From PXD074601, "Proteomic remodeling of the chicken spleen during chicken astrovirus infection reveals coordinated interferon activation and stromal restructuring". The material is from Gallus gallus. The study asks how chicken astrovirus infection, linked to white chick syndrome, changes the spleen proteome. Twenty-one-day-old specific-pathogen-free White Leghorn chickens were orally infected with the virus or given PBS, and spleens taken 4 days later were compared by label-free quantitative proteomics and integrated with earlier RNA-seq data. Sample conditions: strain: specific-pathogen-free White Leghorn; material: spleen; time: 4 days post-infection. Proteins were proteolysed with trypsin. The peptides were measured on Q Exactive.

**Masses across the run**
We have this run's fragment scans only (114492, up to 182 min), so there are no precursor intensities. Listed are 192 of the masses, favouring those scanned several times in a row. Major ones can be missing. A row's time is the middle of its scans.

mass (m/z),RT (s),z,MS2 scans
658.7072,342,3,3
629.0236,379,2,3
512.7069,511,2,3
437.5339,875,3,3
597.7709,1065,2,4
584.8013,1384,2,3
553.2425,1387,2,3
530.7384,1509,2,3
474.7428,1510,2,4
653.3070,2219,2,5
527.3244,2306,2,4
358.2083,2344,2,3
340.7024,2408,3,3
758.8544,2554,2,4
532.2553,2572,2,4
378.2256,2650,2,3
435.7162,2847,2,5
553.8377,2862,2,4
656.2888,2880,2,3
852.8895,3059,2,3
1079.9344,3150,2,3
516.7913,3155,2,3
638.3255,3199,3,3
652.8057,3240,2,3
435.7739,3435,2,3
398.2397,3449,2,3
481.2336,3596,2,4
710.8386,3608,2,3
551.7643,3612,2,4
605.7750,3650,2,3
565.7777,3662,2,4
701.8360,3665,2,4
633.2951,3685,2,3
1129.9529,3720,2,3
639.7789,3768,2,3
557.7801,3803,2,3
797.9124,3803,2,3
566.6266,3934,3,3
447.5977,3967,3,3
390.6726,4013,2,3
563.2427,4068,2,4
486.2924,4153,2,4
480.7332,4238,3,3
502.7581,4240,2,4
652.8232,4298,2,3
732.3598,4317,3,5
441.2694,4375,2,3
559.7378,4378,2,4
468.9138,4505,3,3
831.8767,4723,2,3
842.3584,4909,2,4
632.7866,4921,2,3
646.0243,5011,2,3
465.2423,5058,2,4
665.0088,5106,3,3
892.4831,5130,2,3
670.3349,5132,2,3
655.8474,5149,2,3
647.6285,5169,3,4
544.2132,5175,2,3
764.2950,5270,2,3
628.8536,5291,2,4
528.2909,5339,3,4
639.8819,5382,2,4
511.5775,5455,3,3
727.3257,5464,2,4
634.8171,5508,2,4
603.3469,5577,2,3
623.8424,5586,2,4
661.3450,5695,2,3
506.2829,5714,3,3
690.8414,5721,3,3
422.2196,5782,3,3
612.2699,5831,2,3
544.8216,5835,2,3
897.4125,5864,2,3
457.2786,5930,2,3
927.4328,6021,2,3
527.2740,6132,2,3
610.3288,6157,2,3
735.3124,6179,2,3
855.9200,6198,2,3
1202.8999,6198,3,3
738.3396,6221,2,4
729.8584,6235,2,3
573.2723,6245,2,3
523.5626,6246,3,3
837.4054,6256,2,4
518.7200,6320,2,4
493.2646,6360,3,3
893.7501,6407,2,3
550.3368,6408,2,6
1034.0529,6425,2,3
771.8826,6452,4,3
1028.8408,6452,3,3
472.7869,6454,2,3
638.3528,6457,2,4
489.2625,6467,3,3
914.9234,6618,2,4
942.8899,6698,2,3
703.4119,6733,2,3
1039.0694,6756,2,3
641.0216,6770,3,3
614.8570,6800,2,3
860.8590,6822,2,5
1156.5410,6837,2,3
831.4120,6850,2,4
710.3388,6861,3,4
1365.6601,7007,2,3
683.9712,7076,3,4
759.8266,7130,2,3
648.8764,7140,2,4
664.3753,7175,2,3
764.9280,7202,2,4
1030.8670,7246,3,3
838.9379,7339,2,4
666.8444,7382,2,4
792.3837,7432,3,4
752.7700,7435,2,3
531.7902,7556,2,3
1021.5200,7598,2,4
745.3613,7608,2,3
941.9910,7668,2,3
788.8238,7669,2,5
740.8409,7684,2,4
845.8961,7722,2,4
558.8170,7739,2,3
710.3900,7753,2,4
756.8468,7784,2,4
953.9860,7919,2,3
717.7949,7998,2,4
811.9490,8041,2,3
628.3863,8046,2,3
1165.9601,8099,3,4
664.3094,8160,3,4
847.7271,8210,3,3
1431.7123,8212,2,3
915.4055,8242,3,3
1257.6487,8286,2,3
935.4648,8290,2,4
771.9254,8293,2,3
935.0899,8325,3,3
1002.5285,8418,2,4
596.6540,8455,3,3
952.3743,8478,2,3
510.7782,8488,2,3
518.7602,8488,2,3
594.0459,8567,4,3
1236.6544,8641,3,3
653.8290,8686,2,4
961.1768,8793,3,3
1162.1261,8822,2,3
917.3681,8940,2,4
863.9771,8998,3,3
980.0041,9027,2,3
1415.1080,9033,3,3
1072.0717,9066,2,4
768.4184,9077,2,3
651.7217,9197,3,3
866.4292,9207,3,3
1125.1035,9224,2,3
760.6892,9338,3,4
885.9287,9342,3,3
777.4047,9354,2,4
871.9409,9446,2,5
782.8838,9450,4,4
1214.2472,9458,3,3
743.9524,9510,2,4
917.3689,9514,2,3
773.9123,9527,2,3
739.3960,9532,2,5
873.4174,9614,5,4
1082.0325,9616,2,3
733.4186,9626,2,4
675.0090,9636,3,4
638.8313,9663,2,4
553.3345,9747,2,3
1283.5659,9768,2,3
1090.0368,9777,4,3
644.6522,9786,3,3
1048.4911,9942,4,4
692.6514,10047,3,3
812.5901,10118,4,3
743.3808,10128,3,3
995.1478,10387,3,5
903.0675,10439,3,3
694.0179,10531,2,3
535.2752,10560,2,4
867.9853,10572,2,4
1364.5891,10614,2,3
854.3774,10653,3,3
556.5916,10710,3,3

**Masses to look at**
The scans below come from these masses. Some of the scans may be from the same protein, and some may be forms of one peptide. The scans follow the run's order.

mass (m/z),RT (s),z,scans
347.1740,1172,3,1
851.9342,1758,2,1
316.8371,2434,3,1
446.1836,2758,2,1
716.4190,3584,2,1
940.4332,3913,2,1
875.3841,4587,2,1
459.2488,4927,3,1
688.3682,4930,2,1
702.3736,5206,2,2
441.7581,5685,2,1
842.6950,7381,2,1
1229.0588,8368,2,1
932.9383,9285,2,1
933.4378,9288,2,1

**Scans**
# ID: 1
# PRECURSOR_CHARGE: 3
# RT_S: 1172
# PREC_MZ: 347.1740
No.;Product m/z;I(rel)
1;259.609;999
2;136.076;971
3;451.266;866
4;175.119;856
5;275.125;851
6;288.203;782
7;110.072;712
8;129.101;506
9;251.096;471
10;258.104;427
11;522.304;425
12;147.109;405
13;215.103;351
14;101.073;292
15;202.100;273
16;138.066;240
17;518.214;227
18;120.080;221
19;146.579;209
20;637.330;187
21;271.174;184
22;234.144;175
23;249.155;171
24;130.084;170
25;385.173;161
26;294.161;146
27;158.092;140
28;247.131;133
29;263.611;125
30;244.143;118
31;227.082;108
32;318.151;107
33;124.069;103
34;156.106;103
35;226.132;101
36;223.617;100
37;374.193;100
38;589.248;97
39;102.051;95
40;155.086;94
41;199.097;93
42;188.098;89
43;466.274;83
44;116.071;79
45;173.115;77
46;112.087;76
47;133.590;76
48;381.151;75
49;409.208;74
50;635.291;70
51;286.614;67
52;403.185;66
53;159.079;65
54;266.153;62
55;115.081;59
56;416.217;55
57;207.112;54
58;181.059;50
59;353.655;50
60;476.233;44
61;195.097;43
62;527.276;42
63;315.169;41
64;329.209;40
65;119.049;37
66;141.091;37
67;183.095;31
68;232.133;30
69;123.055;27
Peak annotations: b4++ (259.609), Imm-Y (136.076), y3 (451.266), y1 (175.119), b2 (275.125), y2 (288.203), Imm-H (110.072), b4-NH3++ (251.096), y4 (522.304), b2++ (138.066), b4 (518.214), y5 (637.330), y2-NH3 (271.174), b3-H2O (385.173), y1-NH3 (158.092), a2 (247.131), y6-H2O++ (374.193), b5 (589.248), Imm-R-NH3 (112.087), int(HQD) (381.151), b5-NH3++ (286.614), b3 (403.185)
Call: HHQDAYIR
Confidence in the match: 0.99
Other candidates: nothing close
Protein: Uncharacterized protein (RCJMB04_7b13, Q5ZL97)

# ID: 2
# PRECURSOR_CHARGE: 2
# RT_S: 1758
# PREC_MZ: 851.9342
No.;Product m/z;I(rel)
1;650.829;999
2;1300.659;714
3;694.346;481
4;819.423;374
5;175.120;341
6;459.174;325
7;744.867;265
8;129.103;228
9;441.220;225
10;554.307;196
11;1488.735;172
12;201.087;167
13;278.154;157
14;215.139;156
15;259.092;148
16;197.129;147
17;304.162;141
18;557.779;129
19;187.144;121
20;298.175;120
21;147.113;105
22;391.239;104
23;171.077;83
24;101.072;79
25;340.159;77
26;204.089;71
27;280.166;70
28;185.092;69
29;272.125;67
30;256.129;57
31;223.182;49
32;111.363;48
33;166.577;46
Peak annotations: y11++ (650.829), y11 (1300.659), y12++ (694.346), y6 (819.423), y1 (175.120), y13++ (744.867), y3 (441.220), y4 (554.307), y13 (1488.735), b2 (215.139), b2-H2O (197.129), y2 (304.162), y9-H2O++ (557.779), a2 (187.144), b3-H2O (298.175), Imm-Q (101.072), int(SP) (185.092), int(SPA) (256.129)
Call: LTTSPAQNAHQLHER
Confidence in the match: 0.99
Other candidates: nothing close
Protein: Uncharacterized protein (RCJMB04_7b13, Q5ZL97)

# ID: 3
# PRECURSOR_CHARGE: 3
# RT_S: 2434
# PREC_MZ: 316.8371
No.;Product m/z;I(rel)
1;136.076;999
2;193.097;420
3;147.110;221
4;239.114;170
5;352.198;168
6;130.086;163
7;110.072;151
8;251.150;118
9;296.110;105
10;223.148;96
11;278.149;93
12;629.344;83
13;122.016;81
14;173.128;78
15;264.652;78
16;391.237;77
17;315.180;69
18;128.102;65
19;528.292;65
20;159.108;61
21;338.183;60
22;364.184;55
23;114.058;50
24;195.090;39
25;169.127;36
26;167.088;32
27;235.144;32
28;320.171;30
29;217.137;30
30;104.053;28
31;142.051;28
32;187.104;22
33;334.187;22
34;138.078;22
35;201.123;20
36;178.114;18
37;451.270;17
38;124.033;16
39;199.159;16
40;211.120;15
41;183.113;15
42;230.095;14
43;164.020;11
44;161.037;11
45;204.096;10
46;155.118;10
Peak annotations: Imm-Y (136.076), a2 (193.097), y1 (147.110), int(TH) (239.114), int(THL) (352.198), y1-NH3 (130.086), Imm-H (110.072), int(HL) (251.150), y2 (278.149), y5 (629.344), int(VT-CO) (173.128), y4++ (264.652), y3 (391.237), y5++ (315.180), y4 (528.292), int(VTH) (338.183), int(YVT) (364.184), int(VTH-H2O) (320.171), Imm-M (104.053), int(THL-H2O) (334.187), int(VT) (201.123), int(TH-CO) (211.120), int(VT-H2O) (183.113)
Call: GYVTHLMK
Confidence in the match: 0.98
Other candidates: nothing close
Protein: Small ribosomal subunit protein eS17 (RPS17, P08636)

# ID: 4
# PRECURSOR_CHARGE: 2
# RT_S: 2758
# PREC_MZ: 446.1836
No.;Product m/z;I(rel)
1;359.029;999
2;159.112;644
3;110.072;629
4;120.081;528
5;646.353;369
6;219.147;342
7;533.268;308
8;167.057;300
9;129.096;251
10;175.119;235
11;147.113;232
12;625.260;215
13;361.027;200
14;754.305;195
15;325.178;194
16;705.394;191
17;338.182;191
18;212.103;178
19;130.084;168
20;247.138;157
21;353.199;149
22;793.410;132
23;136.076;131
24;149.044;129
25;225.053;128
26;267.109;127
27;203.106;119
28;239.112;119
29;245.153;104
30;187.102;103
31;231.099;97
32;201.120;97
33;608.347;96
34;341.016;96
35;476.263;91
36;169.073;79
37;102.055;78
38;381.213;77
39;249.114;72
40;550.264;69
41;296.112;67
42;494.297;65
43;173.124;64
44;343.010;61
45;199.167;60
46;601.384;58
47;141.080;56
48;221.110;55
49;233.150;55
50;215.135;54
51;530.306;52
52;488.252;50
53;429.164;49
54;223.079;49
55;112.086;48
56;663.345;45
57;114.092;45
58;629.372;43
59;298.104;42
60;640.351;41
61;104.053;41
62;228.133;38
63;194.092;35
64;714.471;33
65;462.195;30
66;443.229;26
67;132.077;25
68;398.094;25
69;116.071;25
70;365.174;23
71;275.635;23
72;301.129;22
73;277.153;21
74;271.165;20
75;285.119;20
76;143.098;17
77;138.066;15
Peak annotations: Imm-H (110.072), Imm-F (120.081), y1 (175.119), y5 (625.260), y6 (754.305), b2 (267.109), a2 (239.112), y4 (476.263), Imm-E (102.055), Imm-R-NH3 (112.086), b3-H2O (398.094)
Call: HEC(mmts)PFGR
Confidence in the match: 0.95
Other candidates: nothing close
Protein: Uncharacterized protein (RCJMB04_7b13, Q5ZL97)

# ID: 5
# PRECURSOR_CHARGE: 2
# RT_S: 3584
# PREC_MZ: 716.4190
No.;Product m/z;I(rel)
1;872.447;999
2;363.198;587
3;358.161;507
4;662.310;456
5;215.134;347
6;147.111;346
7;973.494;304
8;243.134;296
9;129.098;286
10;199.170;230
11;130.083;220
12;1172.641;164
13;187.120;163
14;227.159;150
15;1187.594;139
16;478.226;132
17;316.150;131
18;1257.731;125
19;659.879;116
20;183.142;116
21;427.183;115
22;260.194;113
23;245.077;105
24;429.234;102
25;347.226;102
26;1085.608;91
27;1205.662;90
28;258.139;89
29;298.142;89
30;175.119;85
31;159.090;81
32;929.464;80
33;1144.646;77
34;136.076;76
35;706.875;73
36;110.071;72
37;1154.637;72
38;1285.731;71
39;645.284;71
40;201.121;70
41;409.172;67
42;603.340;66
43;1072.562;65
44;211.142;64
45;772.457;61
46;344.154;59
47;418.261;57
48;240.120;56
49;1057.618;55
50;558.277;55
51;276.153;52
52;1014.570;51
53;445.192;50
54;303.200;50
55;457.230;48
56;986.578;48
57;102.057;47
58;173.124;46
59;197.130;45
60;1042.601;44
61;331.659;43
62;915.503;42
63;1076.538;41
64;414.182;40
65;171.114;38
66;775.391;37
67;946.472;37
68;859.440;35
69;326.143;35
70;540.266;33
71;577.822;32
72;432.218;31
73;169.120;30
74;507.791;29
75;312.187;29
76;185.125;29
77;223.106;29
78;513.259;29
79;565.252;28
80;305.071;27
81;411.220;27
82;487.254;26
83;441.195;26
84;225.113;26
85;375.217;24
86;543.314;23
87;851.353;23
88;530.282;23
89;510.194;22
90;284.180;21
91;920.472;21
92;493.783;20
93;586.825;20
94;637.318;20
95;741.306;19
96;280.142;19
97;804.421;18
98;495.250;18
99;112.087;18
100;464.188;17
Peak annotations: y1 (147.111), b11 (1172.641), a12 (1257.731), y12++ (659.879), y2 (260.194), y3 (347.226), b10 (1085.608), y11 (1205.662), a11 (1144.646), Imm-Y (136.076), b11-H2O (1154.637), b12 (1285.731), y11++ (603.340), y8 (772.457), y4 (418.261), a10 (1057.618), b9 (1014.570), a9 (986.578), y10 (1042.601), b8 (915.503), b11-H2O++ (577.822), b9++ (507.791), b4-NH3 (487.254), b10++ (543.314), b11++ (586.825), Imm-R-NH3 (112.087)
Call: LLYNRPGTVASLK
Confidence in the match: 0.99
Other candidates: nothing close
Protein: Protein DEK (DEK, A0A8V0Y1P8)
Likely also present: IEDVTPIPSDSTR (2+, m/z 715.36): y1 (175.119), b2 (243.134), b3 (358.161), y3 (363.198), b4 (457.230), y4 (478.226), b5 (558.277), y6 (662.310), y7 (775.391), y8 (872.447), y9 (973.494), y10 (1072.562), y11 (1187.594)

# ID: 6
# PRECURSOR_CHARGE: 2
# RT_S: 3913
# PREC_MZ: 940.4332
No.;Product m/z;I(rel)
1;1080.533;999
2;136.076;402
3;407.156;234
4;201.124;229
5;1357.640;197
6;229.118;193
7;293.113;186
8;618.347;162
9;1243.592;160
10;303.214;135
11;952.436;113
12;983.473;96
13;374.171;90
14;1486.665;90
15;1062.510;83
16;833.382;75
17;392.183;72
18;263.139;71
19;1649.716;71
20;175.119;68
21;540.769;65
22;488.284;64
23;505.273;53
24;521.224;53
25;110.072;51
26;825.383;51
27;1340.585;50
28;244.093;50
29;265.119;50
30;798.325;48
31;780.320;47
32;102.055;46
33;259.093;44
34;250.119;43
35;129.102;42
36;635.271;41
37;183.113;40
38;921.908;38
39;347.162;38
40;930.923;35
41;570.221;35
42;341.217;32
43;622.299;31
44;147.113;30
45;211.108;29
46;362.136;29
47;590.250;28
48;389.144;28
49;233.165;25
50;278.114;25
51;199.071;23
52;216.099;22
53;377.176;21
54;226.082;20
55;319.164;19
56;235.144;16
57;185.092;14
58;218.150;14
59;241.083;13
Peak annotations: y9 (1080.533), Imm-Y (136.076), int(YEN) (407.156), a2 (201.124), y11 (1357.640), b2 (229.118), int(YE) (293.113), y5 (618.347), y10 (1243.592), y2 (303.214), y8 (983.473), b3-H2O (374.171), y12 (1486.665), y9-H2O (1062.510), b3 (392.183), int(VY) (263.139), y13 (1649.716), y9++ (540.769), y4 (505.273), b4 (521.224), y13++ (825.383), y11-NH3 (1340.585), int(EN) (244.093), int(YE-CO) (265.119), b6 (798.325), b6-H2O (780.320), a1 (102.055), int(NY-CO) (250.119), y1-H2O (129.102), b5 (635.271), prec-NH3++ (930.923), int(YENY) (570.221), y10++ (622.299), y1 (147.113), b2-H2O (211.108), int(YEN-H2O) (389.144), int(NY) (278.114), int(EN-CO) (216.099), int(EN-H2O) (226.082), int(VY-CO) (235.144), int(PS) (185.092)
Call: EVYENYPSYDLSDRK picked at isotope +2
Confidence in the match: 0.99
Other candidates: nothing close
Protein: Protein DEK (DEK, A0A8V0Y1P8)

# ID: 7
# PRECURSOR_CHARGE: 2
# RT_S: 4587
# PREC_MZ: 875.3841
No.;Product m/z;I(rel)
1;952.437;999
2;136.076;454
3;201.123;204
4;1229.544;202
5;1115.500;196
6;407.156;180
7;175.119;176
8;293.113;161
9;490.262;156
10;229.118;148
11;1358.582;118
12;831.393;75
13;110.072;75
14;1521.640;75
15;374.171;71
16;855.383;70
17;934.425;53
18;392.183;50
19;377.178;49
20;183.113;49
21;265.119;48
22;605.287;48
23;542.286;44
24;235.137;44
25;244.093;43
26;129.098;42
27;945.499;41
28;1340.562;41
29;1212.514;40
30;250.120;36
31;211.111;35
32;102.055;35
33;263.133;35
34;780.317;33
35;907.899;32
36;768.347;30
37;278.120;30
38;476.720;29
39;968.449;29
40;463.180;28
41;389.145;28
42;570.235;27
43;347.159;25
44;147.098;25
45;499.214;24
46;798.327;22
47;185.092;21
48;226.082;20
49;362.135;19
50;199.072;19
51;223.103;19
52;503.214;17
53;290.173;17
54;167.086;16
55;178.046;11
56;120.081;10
Peak annotations: y8 (952.437), Imm-Y (136.076), a2 (201.123), y10 (1229.544), y9 (1115.500), int(YEN) (407.156), y1 (175.119), int(YE) (293.113), y4 (490.262), b2 (229.118), y11 (1358.582), y12 (1521.640), b3-H2O (374.171), y7 (855.383), y8-H2O (934.425), b3 (392.183), y3 (377.178), int(YE-CO) (265.119), y5 (605.287), int(EN) (244.093), y11-H2O (1340.562), y10-NH3 (1212.514), a1 (102.055), b6-H2O (780.317), y6 (768.347), y8++ (476.720), int(PSYD) (463.180), int(YEN-H2O) (389.145), b6 (798.327), int(PS) (185.092), int(EN-H2O) (226.082), b4-H2O (503.214)
Call: EVYENYPSYDLSDR
Confidence in the match: 0.99
Other candidates: nothing close
Protein: Protein DEK (DEK, A0A8V0Y1P8)

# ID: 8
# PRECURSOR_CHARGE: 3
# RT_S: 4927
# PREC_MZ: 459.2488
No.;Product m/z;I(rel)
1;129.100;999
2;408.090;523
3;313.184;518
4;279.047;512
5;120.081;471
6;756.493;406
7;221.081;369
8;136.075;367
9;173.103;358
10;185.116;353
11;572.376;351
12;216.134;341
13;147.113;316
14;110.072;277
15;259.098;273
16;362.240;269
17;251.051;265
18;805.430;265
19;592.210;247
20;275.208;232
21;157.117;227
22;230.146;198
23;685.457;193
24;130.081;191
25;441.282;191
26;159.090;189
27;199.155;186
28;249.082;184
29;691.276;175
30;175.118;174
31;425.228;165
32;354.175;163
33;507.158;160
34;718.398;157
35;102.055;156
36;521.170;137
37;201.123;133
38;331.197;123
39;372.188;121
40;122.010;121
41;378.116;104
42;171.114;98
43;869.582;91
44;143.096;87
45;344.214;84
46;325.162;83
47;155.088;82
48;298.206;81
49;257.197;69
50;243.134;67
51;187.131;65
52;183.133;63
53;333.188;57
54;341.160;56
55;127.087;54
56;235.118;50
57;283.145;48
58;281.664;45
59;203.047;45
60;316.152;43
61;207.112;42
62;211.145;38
Peak annotations: int(C(mmts)EE) (408.090), int(PSK) (313.184), y7 (756.493), a2 (221.081), y5 (572.376), y1 (147.113), y3 (362.240), y2 (275.208), y4++ (230.146), y6 (685.457), y4-H2O (441.282), b6 (691.276), b4 (507.158), Imm-E (102.055), int(C(mmts)EEI) (521.170), b3 (378.116), y8 (869.582), y2-H2O (257.197)
Call: VC(mmts)EEIAIIPSKK
Confidence in the match: 0.99
Other candidates: nothing close
Protein: Small ribosomal subunit protein eS17 (RPS17, P08636)

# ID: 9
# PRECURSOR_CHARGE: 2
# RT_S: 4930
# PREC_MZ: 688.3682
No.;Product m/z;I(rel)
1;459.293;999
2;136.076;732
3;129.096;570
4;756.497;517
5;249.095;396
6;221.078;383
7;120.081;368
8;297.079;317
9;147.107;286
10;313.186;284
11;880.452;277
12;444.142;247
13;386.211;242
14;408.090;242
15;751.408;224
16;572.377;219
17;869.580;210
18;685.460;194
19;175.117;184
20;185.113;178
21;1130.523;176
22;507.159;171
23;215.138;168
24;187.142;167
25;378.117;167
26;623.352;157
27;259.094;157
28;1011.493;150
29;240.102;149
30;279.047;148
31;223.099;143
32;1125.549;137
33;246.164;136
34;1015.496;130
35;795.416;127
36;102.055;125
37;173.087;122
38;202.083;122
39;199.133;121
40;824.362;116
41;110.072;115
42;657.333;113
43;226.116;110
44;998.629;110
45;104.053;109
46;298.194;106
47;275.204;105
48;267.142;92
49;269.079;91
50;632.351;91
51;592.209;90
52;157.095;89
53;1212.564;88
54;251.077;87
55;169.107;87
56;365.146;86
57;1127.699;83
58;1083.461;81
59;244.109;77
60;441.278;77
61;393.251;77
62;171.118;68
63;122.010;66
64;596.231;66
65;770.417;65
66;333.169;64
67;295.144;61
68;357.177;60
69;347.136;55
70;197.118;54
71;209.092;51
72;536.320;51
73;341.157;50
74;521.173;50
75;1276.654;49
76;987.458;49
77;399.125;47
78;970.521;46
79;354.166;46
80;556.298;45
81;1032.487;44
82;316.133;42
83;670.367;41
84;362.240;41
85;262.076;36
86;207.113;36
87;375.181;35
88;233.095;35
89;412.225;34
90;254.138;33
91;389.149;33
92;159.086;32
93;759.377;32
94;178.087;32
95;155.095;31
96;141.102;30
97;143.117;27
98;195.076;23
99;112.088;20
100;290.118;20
Same neutral mass as scan 8, at another charge and at about the same time. Recurring here: that scan's b3, b4, y2, y3, y5, y6, y7 and y8.
Peak annotations: y4 (459.293), y7 (756.497), a2 (221.078), int(PSK) (313.186), int(C(mmts)EE) (408.090), y5 (572.377), y8 (869.580), y6 (685.460), b4 (507.159), b3 (378.117), Imm-E (102.055), y9 (998.629), y2 (275.204), y4-H2O (441.278), int(C(mmts)EEI) (521.173), y11 (1276.654), y3 (362.240)
Call: VC(mmts)EEIAIIPSKK
Confidence in the match: 0.99
Other candidates: nothing close
Protein: Small ribosomal subunit protein eS17 (RPS17, P08636)

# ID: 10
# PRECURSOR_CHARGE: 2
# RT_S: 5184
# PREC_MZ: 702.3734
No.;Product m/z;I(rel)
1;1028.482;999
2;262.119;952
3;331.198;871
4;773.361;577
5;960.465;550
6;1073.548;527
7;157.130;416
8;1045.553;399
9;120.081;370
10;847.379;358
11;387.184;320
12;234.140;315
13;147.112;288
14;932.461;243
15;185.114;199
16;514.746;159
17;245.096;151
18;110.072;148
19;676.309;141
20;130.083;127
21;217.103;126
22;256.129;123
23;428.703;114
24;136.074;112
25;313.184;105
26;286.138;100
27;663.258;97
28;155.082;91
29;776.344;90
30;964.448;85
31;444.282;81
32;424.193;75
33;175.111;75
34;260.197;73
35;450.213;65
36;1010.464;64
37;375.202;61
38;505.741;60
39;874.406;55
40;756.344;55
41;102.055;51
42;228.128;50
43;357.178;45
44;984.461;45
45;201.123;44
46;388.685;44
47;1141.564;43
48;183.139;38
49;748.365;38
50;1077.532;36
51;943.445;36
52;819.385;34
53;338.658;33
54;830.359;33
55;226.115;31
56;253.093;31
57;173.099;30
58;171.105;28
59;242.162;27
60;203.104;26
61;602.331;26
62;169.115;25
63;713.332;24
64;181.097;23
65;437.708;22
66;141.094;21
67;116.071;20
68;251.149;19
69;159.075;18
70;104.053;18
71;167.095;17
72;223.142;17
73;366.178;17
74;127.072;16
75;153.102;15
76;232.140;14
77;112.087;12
Peak annotations: y3 (331.198), b8 (960.465), b9 (1073.548), a9 (1045.553), b7 (847.379), y1 (147.112), y3-H2O (313.184), b5 (663.258), b6 (776.344), y4 (444.282), b7++ (424.193), Imm-E (102.055), b8-NH3 (943.445), a7 (819.385), b7-NH3 (830.359), Imm-R-NH3 (112.087)
Call: RVC(mmts)EEIAIIPSK
Confidence in the match: 0.99
Other candidates: nothing close
Protein: Small ribosomal subunit protein eS17 (RPS17, P08636)
Likely also present: FNLPGTPPESMGR (2+, m/z 701.84): y2 (232.140), b2 (262.119), b3 (375.202), y4 (450.213), y6 (676.309), y7 (773.361), y8 (874.406), y10 (1028.482), y11 (1141.564)

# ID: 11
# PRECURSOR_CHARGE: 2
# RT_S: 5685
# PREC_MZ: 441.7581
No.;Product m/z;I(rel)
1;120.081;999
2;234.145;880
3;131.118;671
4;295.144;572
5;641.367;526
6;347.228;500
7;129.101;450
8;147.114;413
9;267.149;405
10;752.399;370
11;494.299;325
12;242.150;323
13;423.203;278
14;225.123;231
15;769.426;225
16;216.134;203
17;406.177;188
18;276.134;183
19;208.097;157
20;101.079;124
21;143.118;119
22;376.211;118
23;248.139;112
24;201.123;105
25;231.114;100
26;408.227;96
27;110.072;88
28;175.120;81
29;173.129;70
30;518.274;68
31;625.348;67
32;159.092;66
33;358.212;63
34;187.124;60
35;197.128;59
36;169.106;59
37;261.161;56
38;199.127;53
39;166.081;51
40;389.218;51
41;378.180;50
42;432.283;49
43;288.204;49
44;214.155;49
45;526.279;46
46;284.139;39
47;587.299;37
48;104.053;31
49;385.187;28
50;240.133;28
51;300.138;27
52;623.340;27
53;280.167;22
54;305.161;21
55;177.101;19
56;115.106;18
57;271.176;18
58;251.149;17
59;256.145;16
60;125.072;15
Peak annotations: Imm-F (120.081), y2 (234.145), int(FF) (295.144), y5 (641.367), y3 (347.228), y1 (147.114), int(FF-CO) (267.149), y6-NH3 (752.399), y4 (494.299), b2 (242.150), int(QFF) (423.203), b2-NH3 (225.123), y6 (769.426), y2-H2O (216.134), int(QF) (276.134), y6-H2O++ (376.211), int(QF-CO) (248.139), int(LS) (201.123), int(FFL) (408.227), int(LS-CO) (173.129), b4-H2O (518.274), int(FL) (261.161), b3 (389.218), a2 (214.155)
Call: IQFFLSK
Confidence in the match: 0.99
Other candidates: nothing close
Protein: Protein DEK (DEK, A0A8V0Y1P8)

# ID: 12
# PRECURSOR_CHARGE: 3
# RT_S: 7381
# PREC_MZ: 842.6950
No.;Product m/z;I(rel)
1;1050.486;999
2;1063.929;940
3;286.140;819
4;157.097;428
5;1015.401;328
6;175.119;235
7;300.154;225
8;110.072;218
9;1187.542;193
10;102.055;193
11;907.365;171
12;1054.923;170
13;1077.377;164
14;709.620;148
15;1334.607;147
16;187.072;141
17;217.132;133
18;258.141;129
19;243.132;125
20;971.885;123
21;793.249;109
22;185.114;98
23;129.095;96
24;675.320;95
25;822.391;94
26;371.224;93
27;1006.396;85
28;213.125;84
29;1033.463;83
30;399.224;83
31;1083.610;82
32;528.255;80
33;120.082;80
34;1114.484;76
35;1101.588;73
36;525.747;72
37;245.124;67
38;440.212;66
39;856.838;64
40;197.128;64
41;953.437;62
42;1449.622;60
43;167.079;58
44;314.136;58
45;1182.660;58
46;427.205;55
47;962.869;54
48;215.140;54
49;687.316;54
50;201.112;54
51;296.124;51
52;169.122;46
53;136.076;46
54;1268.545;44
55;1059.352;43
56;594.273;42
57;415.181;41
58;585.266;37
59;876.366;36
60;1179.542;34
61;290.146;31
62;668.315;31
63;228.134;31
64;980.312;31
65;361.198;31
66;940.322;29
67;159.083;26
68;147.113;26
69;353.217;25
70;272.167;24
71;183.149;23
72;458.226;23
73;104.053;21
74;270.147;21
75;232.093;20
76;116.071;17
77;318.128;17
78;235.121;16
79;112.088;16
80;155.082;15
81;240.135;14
Peak annotations: y8 (1050.486), y17++ (1063.929), b3 (286.140), b2 (157.097), y16++ (1015.401), y1 (175.119), int(GEL) (300.154), Imm-H (110.072), y9 (1187.542), Imm-E (102.055), y14++ (907.365), y17-H2O++ (1054.923), y10 (1334.607), int(GE) (187.072), a3 (258.141), int(EL) (243.132), y15++ (971.885), y5 (675.320), y6 (822.391), y16-H2O++ (1006.396), y8-NH3 (1033.463), b4 (399.224), y4 (528.255), Imm-F (120.082), y8++ (525.747), y13++ (856.838), y7 (953.437), y11 (1449.622), int(PSE) (314.136), y3 (427.205), int(EL-CO) (215.140), int(PSE-H2O) (296.124), y9++ (594.273), int(PSET) (415.181), y9-H2O++ (585.266), y2 (290.146), Imm-M (104.053), int(SET) (318.128), int(HP) (235.121), Imm-R-NH3 (112.088)
Call: VGELPSETC(mmts)NDFHPMFFTHDR picked at isotope +1
Confidence in the match: 0.99
Other candidates: nothing close
Protein: Uncharacterized protein (RCJMB04_7b13, Q5ZL97)

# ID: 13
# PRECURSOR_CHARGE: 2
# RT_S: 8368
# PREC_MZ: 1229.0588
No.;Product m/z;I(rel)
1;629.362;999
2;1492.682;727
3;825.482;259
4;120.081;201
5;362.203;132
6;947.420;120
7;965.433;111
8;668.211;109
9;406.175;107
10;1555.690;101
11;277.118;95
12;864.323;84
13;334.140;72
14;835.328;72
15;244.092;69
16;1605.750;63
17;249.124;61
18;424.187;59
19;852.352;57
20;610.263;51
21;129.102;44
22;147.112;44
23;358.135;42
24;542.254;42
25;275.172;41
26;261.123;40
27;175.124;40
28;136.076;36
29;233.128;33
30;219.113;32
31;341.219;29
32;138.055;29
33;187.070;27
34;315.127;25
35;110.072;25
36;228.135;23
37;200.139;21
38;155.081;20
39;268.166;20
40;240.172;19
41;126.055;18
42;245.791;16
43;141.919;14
Peak annotations: y7 (629.362), y14 (1492.682), y9 (825.482), Imm-F (120.081), y4 (362.203), b8-H2O (947.420), b8 (965.433), b3-H2O (406.175), b2 (277.118), int(FAD) (334.140), b7-NH3 (835.328), int(DQ) (244.092), a2 (249.124), b3 (424.187), b7 (852.352), y1-H2O (129.102), y1 (147.112), int(DQN) (358.135), y3 (275.172), int(PY) (261.123), Imm-Y (136.076), int(PY-CO) (233.128), int(FA) (219.113), int(AD) (187.070), int(ADQ) (315.127), int(NL) (228.135), y2-H2O (200.139), int(PG) (155.081), int(PGI) (268.166)
Call: EFFADQNLPYC(mmts)EEPVPGISGAK
Confidence in the match: 0.90
Other candidates: nothing close
Protein: Protein DEK (DEK, A0A8V0Y1P8)

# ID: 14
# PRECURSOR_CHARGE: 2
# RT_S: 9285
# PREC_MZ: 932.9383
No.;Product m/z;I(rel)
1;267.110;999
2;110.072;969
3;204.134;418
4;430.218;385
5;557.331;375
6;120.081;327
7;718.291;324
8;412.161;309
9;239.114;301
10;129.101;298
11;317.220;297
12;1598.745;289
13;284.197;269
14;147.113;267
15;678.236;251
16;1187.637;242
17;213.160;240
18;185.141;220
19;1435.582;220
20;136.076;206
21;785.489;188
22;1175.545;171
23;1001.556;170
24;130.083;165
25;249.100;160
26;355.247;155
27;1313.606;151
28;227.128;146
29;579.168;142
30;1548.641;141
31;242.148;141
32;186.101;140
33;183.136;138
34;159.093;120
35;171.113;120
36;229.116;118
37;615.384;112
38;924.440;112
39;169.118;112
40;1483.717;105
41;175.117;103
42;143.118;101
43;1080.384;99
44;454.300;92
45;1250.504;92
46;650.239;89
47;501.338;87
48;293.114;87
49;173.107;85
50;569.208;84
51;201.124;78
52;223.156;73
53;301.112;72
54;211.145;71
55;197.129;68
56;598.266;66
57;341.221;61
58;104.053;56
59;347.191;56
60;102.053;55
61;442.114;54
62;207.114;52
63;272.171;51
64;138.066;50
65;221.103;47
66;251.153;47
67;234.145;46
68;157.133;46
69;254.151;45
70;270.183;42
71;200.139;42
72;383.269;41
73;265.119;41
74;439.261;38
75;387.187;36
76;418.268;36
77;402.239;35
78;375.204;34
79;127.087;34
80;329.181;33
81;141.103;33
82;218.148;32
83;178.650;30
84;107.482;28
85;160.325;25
Peak annotations: b2 (267.110), Imm-H (110.072), y2 (204.134), b12++ (718.291), b3-H2O (412.161), a2 (239.114), y1-H2O (129.101), y3 (317.220), y14 (1598.745), int(LLG) (284.197), y1 (147.113), b5 (678.236), y11 (1187.637), b12 (1435.582), Imm-Y (136.076), y8 (785.489), y10 (1001.556), b2-H2O (249.100), b4 (579.168), b13 (1548.641), Imm-W (159.093), int(GL) (171.113), y6 (615.384), prec-NH3++ (924.440), int(GL-CO) (143.118), b8 (1080.384), b10 (1250.504), a5 (650.239), y5 (501.338), int(EY) (293.114), b9++ (569.208), Imm-E (102.053), int(EY-CO) (265.119), int(TDGL) (387.187)
Call: HEYC(mmts)VWTDGLNALLGK
Confidence in the match: 0.99
Other candidates: nothing close
Protein: Uncharacterized protein (RCJMB04_7b13, Q5ZL97)

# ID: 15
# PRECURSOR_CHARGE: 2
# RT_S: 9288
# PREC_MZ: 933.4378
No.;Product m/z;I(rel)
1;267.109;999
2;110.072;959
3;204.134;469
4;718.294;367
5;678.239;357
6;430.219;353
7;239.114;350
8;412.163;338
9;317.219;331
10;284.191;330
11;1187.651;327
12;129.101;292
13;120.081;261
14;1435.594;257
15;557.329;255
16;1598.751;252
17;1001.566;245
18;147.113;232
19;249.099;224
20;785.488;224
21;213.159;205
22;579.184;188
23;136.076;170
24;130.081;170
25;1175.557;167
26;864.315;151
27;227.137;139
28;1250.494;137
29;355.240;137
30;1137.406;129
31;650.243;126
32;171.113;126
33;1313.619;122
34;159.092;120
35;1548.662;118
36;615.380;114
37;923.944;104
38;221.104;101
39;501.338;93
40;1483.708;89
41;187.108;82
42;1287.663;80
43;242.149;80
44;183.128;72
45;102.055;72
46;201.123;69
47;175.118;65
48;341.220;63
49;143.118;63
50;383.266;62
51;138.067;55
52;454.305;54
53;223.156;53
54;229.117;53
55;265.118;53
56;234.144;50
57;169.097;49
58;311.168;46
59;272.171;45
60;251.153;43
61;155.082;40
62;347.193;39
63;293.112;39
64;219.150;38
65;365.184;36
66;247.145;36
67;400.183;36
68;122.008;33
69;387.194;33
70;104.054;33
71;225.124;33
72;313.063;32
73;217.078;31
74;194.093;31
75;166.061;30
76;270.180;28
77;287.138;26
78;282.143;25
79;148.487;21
Peak annotations: b2 (267.109), Imm-H (110.072), y2 (204.134), b12++ (718.294), b5 (678.239), a2 (239.114), b3-H2O (412.163), y3 (317.219), y11 (1187.651), y1-H2O (129.101), b12 (1435.594), y14 (1598.751), y10 (1001.566), y1 (147.113), b2-H2O (249.099), y8 (785.488), Imm-Y (136.076), b6 (864.315), b10 (1250.494), b9 (1137.406), a5 (650.243), int(GL) (171.113), Imm-W (159.092), b13 (1548.662), y6 (615.380), prec-H2O++ (923.944), y5 (501.338), y2-NH3 (187.108), Imm-E (102.055), int(GL-CO) (143.118), int(EY-CO) (265.118), int(EY) (293.112), int(DGLN) (400.183)
Call: HEYC(mmts)VWTDGLNALLGK picked at isotope +1
Confidence in the match: 0.99
Other candidates: nothing close
Protein: Uncharacterized protein (RCJMB04_7b13, Q5ZL97)

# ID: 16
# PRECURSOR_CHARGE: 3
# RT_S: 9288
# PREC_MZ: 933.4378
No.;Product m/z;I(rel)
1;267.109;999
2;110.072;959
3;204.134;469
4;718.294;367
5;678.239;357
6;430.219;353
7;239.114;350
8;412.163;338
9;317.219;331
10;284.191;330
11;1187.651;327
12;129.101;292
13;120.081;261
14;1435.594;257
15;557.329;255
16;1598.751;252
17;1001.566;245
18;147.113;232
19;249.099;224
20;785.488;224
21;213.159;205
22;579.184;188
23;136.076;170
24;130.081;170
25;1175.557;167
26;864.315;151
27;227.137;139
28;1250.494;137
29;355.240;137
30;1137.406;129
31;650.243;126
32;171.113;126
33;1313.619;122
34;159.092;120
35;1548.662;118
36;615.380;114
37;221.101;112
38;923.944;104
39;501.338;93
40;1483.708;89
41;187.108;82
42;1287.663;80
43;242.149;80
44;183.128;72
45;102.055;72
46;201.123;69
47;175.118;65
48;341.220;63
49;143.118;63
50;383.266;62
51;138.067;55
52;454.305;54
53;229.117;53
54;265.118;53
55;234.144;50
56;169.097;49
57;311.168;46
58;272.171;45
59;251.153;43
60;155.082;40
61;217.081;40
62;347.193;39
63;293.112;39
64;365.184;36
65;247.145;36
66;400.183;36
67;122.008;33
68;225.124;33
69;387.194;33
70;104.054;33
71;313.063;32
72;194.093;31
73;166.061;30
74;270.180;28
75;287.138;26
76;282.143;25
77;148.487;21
Peak annotations: b2 (267.109), Imm-H (110.072), b12++ (718.294), b5 (678.239), a2 (239.114), b3-H2O (412.163), b12 (1435.594), b2-H2O (249.099), Imm-Y (136.076), y21-NH3++ (1175.557), b6 (864.315), b10 (1250.494), b9 (1137.406), a5 (650.243), int(GL) (171.113), Imm-W (159.092), b13 (1548.662), b16++ (923.944), Imm-E (102.055), int(LS) (201.123), y1 (175.118), int(GL-CO) (143.118), int(DL) (229.117), int(EY-CO) (265.118), int(TD) (217.081), int(EY) (293.112), int(DGLN) (400.183), Imm-M (104.054)
Call: HEYC(mmts)VWTDGLNALLGKDMLSDLTR picked at isotope +2
Confidence in the match: 0.65
Other candidates: nothing close
Protein: Uncharacterized protein (RCJMB04_7b13, Q5ZL97), if the peptide is right

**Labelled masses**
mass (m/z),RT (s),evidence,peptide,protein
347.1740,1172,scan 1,HHQDAYIR,Uncharacterized protein (Q5ZL97)
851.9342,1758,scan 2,LTTSPAQNAHQLHER,Uncharacterized protein (Q5ZL97)
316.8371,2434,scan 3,GYVTHLMK,RPS17
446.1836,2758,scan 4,HEC(mmts)PFGR,Uncharacterized protein (Q5ZL97)
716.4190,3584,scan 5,LLYNRPGTVASLK,DEK
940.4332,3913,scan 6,EVYENYPSYDLSDRK picked at isotope +2,DEK
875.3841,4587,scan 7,EVYENYPSYDLSDR,DEK
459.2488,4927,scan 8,VC(mmts)EEIAIIPSKK,RPS17
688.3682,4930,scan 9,VC(mmts)EEIAIIPSKK,RPS17
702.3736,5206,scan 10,RVC(mmts)EEIAIIPSK,RPS17
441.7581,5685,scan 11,IQFFLSK,DEK
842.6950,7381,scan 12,VGELPSETC(mmts)NDFHPMFFTHDR picked at isotope +1,Uncharacterized protein (Q5ZL97)
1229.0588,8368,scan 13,EFFADQNLPYC(mmts)EEPVPGISGAK,DEK
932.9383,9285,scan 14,HEYC(mmts)VWTDGLNALLGK,Uncharacterized protein (Q5ZL97)
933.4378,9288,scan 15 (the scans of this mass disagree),HEYC(mmts)VWTDGLNALLGK picked at isotope +1,Uncharacterized protein (Q5ZL97)

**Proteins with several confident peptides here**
- Scans 1, 2, 4, 12, 14 and 15: 5 peptides of Uncharacterized protein (RCJMB04_7b13, Q5ZL97). These scans cover residues 77-91, 390-397, 409-415, 430-450 and 660-675 of its 727 residues. Scan 16 may belong here too.
- Scans 3, 8, 9 and 10: 3 peptides of Small ribosomal subunit protein eS17 (RPS17, P08636). These scans cover residues 33-45 and 52-59 of its 135 residues.
- Scans 5, 6, 7, 11 and 13: 5 peptides of Protein DEK (DEK, A0A8V0Y1P8). These scans cover residues 91-97, 109-121, 343-357 and 418-439 of its 566 residues.